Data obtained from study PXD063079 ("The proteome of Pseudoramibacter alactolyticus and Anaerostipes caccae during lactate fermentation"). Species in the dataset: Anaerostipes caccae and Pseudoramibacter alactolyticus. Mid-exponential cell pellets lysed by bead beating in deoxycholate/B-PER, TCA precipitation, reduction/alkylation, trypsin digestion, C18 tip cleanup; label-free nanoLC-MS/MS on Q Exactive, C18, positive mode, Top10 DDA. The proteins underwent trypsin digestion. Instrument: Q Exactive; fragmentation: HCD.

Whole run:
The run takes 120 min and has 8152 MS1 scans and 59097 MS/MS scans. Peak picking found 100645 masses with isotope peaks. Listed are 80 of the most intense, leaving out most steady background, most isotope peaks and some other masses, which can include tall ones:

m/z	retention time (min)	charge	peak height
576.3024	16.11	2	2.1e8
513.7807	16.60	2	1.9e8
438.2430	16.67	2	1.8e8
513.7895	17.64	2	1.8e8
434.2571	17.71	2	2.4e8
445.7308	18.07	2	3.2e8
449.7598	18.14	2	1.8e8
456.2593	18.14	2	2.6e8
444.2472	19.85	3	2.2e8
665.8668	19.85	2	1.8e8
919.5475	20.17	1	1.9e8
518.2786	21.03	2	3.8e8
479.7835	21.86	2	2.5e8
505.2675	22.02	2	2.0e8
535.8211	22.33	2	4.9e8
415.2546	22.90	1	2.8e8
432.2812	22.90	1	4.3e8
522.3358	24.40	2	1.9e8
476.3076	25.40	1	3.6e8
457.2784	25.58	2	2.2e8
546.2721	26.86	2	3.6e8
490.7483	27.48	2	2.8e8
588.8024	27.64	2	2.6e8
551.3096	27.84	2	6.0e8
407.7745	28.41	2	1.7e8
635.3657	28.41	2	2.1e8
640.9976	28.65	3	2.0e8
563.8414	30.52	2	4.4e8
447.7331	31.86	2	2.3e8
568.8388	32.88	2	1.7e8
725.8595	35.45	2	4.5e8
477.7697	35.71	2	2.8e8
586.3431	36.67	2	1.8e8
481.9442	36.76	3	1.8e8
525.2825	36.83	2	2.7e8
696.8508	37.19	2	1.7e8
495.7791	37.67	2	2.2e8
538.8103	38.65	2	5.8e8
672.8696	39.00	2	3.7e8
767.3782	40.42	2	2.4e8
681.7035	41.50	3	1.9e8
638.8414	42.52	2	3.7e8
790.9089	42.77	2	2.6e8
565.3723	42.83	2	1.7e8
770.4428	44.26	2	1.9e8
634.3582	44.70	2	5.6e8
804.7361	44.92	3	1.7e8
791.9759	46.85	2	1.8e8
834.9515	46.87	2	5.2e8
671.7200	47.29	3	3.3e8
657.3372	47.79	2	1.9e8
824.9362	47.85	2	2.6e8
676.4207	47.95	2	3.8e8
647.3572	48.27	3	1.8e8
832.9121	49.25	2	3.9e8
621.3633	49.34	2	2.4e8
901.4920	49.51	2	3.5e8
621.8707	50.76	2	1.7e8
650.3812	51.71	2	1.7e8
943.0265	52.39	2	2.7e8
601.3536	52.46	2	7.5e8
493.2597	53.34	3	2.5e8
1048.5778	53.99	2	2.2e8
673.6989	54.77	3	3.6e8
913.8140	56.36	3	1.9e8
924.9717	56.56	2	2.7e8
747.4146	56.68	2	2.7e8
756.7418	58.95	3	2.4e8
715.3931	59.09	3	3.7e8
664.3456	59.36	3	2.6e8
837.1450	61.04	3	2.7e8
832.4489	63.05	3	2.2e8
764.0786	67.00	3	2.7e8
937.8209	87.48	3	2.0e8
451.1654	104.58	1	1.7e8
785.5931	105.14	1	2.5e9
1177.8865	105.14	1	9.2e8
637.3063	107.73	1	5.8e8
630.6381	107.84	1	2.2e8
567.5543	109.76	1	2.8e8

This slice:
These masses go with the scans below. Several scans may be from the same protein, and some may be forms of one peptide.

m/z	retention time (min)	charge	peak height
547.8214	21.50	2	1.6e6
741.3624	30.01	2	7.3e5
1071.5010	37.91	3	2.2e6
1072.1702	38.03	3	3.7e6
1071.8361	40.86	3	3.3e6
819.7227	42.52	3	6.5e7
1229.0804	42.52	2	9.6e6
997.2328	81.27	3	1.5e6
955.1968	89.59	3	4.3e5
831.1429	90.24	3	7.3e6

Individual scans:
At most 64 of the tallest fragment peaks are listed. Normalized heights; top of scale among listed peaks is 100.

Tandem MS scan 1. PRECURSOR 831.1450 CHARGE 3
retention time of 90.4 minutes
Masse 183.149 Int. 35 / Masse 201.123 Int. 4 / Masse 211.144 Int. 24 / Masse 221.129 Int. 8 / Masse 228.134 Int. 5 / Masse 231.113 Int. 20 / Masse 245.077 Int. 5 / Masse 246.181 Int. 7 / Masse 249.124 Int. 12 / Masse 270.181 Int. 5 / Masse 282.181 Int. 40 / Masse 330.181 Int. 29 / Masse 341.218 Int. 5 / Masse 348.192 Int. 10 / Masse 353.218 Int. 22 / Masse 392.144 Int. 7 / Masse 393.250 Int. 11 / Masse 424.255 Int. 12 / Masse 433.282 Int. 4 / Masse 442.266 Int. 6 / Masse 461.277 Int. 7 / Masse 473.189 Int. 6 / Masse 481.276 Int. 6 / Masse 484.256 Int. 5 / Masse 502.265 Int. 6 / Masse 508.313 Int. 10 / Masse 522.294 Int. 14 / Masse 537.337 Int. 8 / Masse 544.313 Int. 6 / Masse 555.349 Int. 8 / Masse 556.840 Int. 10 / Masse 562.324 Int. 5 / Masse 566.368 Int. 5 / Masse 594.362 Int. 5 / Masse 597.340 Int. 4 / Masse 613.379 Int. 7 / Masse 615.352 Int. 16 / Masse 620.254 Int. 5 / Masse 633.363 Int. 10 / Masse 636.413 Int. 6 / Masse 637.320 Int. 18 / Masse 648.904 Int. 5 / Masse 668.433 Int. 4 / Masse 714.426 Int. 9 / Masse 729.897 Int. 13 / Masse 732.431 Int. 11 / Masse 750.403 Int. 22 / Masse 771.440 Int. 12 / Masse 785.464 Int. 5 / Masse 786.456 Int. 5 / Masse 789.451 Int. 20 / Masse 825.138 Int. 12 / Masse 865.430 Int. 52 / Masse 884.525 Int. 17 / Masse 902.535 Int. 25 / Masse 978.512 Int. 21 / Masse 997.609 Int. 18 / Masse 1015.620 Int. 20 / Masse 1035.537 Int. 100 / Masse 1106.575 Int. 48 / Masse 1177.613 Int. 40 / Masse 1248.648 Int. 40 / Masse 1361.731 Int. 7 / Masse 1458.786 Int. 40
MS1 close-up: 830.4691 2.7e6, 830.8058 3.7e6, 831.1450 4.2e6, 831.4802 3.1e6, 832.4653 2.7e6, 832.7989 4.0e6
Ions assigned: {"341.218": "b_4", "562.324": "y_4", "636.413": "b_7-18", "825.138": "prec-18(3+)"}
Call: IAGVILSLTLPGPDVLAVAEQMKR, probability 55%
Source protein: Stage 0 sporulation protein A homolog (ANACAC_03263, B0MH26, Anaerostipes caccae), if the peptide is right

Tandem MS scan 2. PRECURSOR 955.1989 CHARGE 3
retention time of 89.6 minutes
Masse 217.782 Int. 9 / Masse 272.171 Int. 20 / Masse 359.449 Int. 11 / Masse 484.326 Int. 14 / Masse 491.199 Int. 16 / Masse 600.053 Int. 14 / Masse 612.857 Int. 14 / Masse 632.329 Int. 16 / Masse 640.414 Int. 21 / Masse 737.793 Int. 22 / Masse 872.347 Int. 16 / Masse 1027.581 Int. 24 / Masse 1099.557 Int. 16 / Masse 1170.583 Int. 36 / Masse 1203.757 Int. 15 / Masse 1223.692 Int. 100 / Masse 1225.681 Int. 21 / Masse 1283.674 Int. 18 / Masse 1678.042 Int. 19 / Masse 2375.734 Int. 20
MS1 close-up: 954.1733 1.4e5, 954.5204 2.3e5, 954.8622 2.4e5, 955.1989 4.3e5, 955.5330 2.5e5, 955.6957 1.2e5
Ions assigned: {"272.171": "y_2", "484.326": "y_4", "640.414": "y_6", "1027.581": "y_10", "1099.557": "b_10", "1170.583": "b_11", "1223.692": "y_12", "1283.674": "b_12"}
Call: LFEENPGQIAALIIEPVAANMGVVLPR picked at isotope +2, probability 90%
Source protein: Glutamate-1-semialdehyde 2,1-aminomutase (hemL, B0MDD5, Anaerostipes caccae)

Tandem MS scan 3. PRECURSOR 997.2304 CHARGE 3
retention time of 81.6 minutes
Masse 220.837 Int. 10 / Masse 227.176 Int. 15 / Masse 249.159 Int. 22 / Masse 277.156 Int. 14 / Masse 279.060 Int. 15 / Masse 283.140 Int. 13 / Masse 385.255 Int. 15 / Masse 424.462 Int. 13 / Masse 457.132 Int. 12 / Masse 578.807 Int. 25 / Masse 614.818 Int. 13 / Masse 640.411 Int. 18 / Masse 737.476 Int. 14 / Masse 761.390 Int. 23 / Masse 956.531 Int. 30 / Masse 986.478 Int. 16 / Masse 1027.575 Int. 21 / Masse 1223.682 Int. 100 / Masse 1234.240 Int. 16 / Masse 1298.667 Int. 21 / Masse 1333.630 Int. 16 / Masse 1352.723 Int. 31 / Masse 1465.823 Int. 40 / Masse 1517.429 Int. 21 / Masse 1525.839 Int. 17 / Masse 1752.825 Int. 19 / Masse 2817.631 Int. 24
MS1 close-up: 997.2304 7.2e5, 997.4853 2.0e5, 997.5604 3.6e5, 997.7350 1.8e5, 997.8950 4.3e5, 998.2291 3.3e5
Ions assigned: {"227.176": "internal LI", "283.140": "internal PGQ", "385.255": "y_3", "578.807": "b_10(2+)", "640.411": "y_6", "761.390": "b_6", "956.531": "y_9", "1027.575": "y_10", "1223.682": "y_12", "1298.667": "b_12", "1352.723": "y_13", "1465.823": "y_14"}
Call: KLFEENPGQIAALIIEPVAANMGVVLPR, probability 90%
Source protein: Glutamate-1-semialdehyde 2,1-aminomutase (hemL, B0MDD5, Anaerostipes caccae)

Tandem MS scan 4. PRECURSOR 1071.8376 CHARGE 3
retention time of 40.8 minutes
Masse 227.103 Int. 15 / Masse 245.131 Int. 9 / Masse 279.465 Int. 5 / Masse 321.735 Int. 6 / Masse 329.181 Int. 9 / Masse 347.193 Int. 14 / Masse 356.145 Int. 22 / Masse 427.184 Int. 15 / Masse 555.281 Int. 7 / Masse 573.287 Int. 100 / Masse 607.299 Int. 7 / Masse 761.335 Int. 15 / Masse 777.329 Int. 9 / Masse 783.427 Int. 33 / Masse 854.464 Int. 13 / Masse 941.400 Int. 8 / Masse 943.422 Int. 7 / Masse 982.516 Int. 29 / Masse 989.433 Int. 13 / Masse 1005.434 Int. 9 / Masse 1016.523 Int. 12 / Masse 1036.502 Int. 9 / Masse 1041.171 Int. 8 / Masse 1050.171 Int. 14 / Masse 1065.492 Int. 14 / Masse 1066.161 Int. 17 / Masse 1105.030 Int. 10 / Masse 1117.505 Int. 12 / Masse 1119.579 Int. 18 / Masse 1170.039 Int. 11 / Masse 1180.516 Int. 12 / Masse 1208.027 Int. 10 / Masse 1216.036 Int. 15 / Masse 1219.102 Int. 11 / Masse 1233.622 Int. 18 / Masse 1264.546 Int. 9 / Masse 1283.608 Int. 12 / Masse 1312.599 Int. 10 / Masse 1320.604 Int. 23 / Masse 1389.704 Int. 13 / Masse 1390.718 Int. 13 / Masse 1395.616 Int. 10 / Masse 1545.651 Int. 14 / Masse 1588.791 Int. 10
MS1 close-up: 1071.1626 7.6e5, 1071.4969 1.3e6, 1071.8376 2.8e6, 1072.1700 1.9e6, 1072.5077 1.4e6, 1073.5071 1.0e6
Ions assigned: {"227.103": "internal PE", "245.131": "b_2", "329.181": "y_3-18", "347.193": "y_3", "356.145": "internal PEE", "427.184": "internal PEEA", "555.281": "y_5-18", "573.287": "y_5", "761.335": "b_6", "783.427": "y_7", "854.464": "y_8", "982.516": "y_10", "989.433": "b_8", "1050.171": "prec-64(3+)", "1065.492": "prec-18(3+)", "1117.505": "b_9", "1119.579": "y_11", "1233.622": "y_12", "1264.546": "b_10", "1320.604": "b_24(2+)", "1389.704": "y_14", "1390.718": "y_14 13C", "1588.791": "y_16"}
Call: MIYSHEVEQM[Oxidation]C[Carbamidomethyl]TVAQGVNHGAAPIPEEAK picked at isotope +1, probability 85%; or MIYSH[Oxidation]EVEQMC[Carbamidomethyl]TVAQGVNHGAAPIPEEAK picked at isotope +1, probability 5%
Source protein: NIF system FeS cluster assembly NifU N-terminal domain-containing protein (ANACAC_01372, B0MCT0, Anaerostipes caccae)

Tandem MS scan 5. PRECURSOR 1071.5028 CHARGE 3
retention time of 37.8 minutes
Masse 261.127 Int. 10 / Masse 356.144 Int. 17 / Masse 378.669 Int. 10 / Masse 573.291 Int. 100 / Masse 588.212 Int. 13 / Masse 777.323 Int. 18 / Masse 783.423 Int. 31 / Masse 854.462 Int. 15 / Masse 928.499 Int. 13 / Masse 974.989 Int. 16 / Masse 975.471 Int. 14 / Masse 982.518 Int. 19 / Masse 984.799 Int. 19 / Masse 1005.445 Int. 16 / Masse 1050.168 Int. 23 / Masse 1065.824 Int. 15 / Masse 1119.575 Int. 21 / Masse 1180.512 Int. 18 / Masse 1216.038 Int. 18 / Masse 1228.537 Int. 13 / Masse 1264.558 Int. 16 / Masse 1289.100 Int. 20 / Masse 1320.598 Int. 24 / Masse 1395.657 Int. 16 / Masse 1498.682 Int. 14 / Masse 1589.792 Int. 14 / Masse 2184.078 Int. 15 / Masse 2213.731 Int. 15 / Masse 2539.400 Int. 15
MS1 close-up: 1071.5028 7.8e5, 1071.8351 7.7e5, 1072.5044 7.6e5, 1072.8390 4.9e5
Ions assigned: {"261.127": "b_2", "356.144": "internal PEE", "573.291": "y_5", "777.323": "b_6", "783.423": "y_7", "854.462": "y_8", "974.989": "y_19(2+)", "982.518": "y_10", "984.799": "y_27(3+)", "1005.445": "b_8", "1050.168": "prec-64(3+)", "1065.824": "prec-17(3+)", "1119.575": "y_11", "1264.558": "b_10", "1320.598": "b_24(2+)"}
Call: M[Oxidation]IYSHEVEQMC[Carbamidomethyl]TVAQGVNHGAAPIPEEAK, probability 90%
Source protein: NIF system FeS cluster assembly NifU N-terminal domain-containing protein (ANACAC_01372, B0MCT0, Anaerostipes caccae)

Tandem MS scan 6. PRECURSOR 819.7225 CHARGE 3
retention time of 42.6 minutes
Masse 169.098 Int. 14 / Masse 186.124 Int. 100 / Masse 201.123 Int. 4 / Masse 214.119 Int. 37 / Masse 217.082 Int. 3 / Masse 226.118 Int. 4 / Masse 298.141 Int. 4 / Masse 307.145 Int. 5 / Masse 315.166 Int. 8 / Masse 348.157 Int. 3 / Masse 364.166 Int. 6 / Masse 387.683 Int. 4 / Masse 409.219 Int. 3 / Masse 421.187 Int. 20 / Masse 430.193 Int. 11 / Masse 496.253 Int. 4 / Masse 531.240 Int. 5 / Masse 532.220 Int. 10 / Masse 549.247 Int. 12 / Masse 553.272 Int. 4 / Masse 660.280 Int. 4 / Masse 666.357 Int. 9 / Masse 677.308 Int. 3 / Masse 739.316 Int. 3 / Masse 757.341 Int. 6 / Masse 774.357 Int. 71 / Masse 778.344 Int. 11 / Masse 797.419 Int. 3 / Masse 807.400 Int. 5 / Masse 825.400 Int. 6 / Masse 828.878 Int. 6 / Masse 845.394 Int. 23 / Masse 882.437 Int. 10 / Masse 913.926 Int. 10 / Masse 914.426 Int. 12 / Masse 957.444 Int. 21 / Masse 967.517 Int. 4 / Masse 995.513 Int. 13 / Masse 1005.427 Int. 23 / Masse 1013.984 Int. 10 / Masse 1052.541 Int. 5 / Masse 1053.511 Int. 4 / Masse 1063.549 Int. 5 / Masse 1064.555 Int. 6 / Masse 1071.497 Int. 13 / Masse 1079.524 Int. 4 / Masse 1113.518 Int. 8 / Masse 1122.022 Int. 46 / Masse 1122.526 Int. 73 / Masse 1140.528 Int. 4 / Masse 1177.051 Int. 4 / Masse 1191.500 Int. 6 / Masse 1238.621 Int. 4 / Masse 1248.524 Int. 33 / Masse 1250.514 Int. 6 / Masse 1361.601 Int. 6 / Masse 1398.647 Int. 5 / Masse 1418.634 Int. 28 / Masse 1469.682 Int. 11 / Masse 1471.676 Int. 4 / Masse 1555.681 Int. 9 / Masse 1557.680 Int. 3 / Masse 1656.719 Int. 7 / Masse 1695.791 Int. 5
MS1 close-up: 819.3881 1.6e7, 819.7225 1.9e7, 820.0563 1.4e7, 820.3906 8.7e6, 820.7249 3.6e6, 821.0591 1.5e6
Ions assigned: {"169.098": "internal AP", "186.124": "a_2", "201.123": "internal VT", "214.119": "b_2", "217.082": "internal TD", "226.118": "internal PQ", "298.141": "b_3-17", "307.145": "y_2", "315.166": "b_3", "364.166": "y_3", "387.683": "y_7(2+)", "409.219": "internal GLTH", "421.187": "y_4", "430.193": "b_4", "532.220": "y_5-17", "549.247": "y_5", "660.280": "y_6-17", "677.308": "y_6", "757.341": "y_7-17", "774.357": "y_7", "778.344": "y_14(2+)", "828.878": "y_15(2+)", "845.394": "y_8", "913.926": "y_17(2+)", "914.426": "y_17(2+) 13C", "957.444": "y_18(2+)", "1005.427": "y_9", "1013.984": "y_19(2+)", "1071.497": "y_20(2+)", "1113.518": "y_21-17(2+)", "1122.022": "y_21(2+)", "1122.526": "y_21(2+) 13C", "1191.500": "y_10", "1248.524": "y_11", "1361.601": "y_12", "1418.634": "y_13", "1555.681": "y_14", "1656.719": "y_15"}
Call: NVTDISGLTHGIGWC[Carbamidomethyl]APQQGGC[Carbamidomethyl]K picked at isotope +1, probability 99%
Source protein: NIF system FeS cluster assembly NifU N-terminal domain-containing protein (ANACAC_01372, B0MCT0, Anaerostipes caccae)

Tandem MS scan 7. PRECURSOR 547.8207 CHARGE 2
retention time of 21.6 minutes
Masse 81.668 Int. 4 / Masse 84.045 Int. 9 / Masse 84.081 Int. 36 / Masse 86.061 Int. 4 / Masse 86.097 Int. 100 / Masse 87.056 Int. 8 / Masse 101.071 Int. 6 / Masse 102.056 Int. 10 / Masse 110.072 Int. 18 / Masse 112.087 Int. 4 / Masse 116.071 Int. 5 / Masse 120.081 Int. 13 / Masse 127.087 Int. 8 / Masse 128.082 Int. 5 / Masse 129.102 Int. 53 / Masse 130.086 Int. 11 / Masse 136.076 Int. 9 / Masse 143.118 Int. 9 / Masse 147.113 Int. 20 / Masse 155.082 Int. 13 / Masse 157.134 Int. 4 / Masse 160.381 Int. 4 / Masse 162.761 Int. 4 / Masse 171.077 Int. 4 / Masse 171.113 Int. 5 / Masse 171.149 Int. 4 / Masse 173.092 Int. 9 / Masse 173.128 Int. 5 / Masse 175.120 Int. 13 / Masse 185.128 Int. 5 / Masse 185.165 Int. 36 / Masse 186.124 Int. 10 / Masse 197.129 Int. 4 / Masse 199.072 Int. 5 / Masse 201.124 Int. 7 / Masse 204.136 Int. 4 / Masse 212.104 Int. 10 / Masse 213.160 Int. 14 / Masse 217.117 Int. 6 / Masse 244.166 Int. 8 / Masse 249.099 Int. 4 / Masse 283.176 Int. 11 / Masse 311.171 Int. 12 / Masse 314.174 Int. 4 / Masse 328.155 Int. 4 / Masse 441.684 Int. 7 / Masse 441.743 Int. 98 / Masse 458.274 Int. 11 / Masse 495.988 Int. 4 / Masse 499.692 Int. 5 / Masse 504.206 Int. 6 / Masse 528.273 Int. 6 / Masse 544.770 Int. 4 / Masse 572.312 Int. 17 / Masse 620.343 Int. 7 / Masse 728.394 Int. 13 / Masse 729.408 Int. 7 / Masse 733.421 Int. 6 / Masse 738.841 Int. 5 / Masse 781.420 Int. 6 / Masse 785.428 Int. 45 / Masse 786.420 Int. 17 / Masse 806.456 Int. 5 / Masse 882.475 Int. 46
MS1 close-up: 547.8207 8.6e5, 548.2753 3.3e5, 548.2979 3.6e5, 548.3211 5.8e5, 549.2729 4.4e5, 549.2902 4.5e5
Ions assigned: {"86.097": "Imm-L/I", "87.056": "Imm-N", "112.087": "Imm-R-17", "127.087": "internal PG-28", "155.082": "internal PG", "175.120": "y_1", "185.165": "a_2", "197.129": "internal PV", "212.104": "internal PGG", "213.160": "b_2", "311.171": "internal PGGV", "441.743": "y_9(2+)", "458.274": "y_4", "572.312": "y_5", "620.343": "b_7-17", "728.394": "y_7", "785.428": "y_8", "882.475": "y_9"}
Call: VLPGGVNSPVR, probability 95%
Source protein: Glutamate-1-semialdehyde 2,1-aminomutase (hemL, B0MDD5, Anaerostipes caccae)

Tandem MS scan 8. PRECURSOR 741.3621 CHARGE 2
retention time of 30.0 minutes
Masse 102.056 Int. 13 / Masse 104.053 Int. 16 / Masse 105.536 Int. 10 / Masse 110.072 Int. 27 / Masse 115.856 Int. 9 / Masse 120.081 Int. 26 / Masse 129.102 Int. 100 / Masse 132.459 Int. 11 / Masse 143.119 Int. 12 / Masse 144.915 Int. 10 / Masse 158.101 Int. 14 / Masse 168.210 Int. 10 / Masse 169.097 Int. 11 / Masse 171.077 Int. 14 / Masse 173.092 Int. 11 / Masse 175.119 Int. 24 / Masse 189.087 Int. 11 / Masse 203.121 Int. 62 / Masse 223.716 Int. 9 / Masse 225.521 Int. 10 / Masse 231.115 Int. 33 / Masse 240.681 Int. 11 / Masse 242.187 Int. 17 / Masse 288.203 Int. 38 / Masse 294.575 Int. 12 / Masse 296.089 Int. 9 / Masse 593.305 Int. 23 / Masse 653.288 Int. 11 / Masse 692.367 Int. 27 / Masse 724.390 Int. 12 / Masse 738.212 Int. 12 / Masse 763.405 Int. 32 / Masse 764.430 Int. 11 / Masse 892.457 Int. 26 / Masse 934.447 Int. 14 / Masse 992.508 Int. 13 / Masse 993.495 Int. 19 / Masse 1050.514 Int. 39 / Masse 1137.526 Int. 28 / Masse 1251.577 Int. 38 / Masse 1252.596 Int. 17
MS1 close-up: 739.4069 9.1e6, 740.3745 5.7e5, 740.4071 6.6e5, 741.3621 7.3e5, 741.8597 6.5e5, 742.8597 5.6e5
Ions assigned: {"102.056": "Imm-E", "104.053": "Imm-M", "175.119": "y_1", "203.121": "a_2", "231.115": "b_2", "288.203": "y_2", "593.305": "y_5", "692.367": "y_6", "763.405": "y_7", "892.457": "y_8", "993.495": "y_9", "1050.514": "y_10", "1137.526": "y_11", "1251.577": "y_12"}
Call: MVNSGTEAVMSSIR, probability 99%
Source protein: Glutamate-1-semialdehyde 2,1-aminomutase (hemL, B0MDD5, Anaerostipes caccae)

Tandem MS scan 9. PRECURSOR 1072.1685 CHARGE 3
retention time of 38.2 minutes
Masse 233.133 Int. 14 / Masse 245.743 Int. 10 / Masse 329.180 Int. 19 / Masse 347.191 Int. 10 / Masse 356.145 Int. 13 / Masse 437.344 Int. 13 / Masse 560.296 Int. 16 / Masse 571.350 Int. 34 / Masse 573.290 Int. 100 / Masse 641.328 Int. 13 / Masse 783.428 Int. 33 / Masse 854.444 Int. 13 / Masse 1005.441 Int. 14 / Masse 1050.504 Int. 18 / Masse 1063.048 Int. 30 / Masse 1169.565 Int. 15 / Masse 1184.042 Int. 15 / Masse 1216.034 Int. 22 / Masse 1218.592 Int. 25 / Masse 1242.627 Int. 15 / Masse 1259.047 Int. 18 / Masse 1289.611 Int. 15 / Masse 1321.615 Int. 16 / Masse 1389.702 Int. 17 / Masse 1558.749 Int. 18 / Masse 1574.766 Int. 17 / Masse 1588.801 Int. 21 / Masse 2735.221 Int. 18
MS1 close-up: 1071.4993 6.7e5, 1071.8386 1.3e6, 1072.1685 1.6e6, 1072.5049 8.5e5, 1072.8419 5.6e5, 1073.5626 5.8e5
Ions assigned: {"233.133": "a_2", "329.180": "y_3-18", "347.191": "y_3", "356.145": "internal PEE", "560.296": "y_11(2+)", "573.290": "y_5", "783.428": "y_7", "1005.441": "b_8", "1218.592": "y_23(2+)", "1389.702": "y_14", "1588.801": "y_16"}
Call: M[Oxidation]IYSHEVEQMC[Carbamidomethyl]TVAQGVNHGAAPIPEEAK picked at isotope +2, probability 65%; or MIYSH[Oxidation]EVEQMC[Carbamidomethyl]TVAQGVNHGAAPIPEEAK picked at isotope +2, probability 15%
Source protein: NIF system FeS cluster assembly NifU N-terminal domain-containing protein (ANACAC_01372, B0MCT0, Anaerostipes caccae), if the peptide is right

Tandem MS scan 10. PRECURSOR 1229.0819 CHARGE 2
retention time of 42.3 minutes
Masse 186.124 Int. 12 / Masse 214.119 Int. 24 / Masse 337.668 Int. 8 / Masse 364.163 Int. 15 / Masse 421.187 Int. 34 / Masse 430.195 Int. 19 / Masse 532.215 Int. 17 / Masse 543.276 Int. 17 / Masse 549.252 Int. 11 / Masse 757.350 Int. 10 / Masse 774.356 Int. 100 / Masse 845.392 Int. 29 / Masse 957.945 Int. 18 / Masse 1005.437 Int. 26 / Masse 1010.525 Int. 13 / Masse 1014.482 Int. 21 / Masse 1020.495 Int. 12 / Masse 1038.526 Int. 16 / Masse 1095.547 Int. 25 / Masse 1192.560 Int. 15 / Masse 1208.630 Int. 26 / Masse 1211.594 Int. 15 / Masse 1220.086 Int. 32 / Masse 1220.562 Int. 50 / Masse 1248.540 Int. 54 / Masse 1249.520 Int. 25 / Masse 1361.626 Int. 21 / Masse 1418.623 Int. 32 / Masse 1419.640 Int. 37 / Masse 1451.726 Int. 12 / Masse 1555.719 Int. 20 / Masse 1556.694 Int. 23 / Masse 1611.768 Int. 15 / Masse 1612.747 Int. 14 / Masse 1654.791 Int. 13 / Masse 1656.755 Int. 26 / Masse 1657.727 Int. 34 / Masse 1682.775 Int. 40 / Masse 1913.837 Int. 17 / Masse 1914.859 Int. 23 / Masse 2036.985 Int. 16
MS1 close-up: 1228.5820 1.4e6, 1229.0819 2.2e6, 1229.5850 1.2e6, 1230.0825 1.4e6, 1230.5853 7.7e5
Ions assigned: {"186.124": "a_2", "214.119": "b_2", "364.163": "y_3", "421.187": "y_4", "430.195": "b_4", "532.215": "y_5-17", "543.276": "b_5", "549.252": "y_5", "774.356": "y_7", "845.392": "y_8", "1005.437": "y_9", "1010.525": "a_10", "1020.495": "b_10-18", "1038.526": "b_10", "1095.547": "b_11", "1208.630": "b_12", "1220.086": "prec-17(2+)", "1248.540": "y_11", "1361.626": "y_12", "1418.623": "y_13", "1451.726": "b_14", "1555.719": "y_14", "1611.768": "b_15", "1656.755": "y_15", "1682.775": "b_16", "1913.837": "y_18"}
Call: NVTDISGLTHGIGWC[Carbamidomethyl]APQQGGC[Carbamidomethyl]K picked at isotope +1, probability 99%
Source protein: NIF system FeS cluster assembly NifU N-terminal domain-containing protein (ANACAC_01372, B0MCT0, Anaerostipes caccae)

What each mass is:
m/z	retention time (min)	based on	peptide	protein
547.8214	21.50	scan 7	VLPGGVNSPVR	hemL
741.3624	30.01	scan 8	MVNSGTEAVMSSIR	hemL
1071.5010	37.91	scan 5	M[Oxidation]IYSHEVEQMC[Carbamidomethyl]TVAQGVNHGAAPIPEEAK	NIF system FeS cluster assembly NifU N-terminal domain-containing protein (B0MCT0)
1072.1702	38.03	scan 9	M[Oxidation]IYSHEVEQMC[Carbamidomethyl]TVAQGVNHGAAPIPEEAK picked at isotope +2 (uncertain)	NIF system FeS cluster assembly NifU N-terminal domain-containing protein (B0MCT0), if the peptide is right
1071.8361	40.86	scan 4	MIYSHEVEQM[Oxidation]C[Carbamidomethyl]TVAQGVNHGAAPIPEEAK picked at isotope +1 (site uncertain)	NIF system FeS cluster assembly NifU N-terminal domain-containing protein (B0MCT0)
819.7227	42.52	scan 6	NVTDISGLTHGIGWC[Carbamidomethyl]APQQGGC[Carbamidomethyl]K picked at isotope +1	NIF system FeS cluster assembly NifU N-terminal domain-containing protein (B0MCT0)
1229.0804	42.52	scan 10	NVTDISGLTHGIGWC[Carbamidomethyl]APQQGGC[Carbamidomethyl]K picked at isotope +1	NIF system FeS cluster assembly NifU N-terminal domain-containing protein (B0MCT0)
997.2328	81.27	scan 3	KLFEENPGQIAALIIEPVAANMGVVLPR	hemL
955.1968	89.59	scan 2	LFEENPGQIAALIIEPVAANMGVVLPR picked at isotope +2	hemL
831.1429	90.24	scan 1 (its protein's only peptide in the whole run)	IAGVILSLTLPGPDVLAVAEQMKR (uncertain)	Stage 0 sporulation protein A homolog (B0MH26), if the peptide is right (rests on one peptide)

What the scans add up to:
- Scans 2, 3, 7 and 8: 4 peptides of Glutamate-1-semialdehyde 2,1-aminomutase (hemL, B0MDD5, Anaerostipes caccae). These scans cover residues 15-25, 112-125 and 190-217 of its 425 residues.
- Scans 4, 5, 6 and 10: 2 peptides of NIF system FeS cluster assembly NifU N-terminal domain-containing protein (ANACAC_01372, B0MCT0, Anaerostipes caccae). These scans cover residues 1-29 and 35-57 of its 230 residues. Scan 9 may belong here too.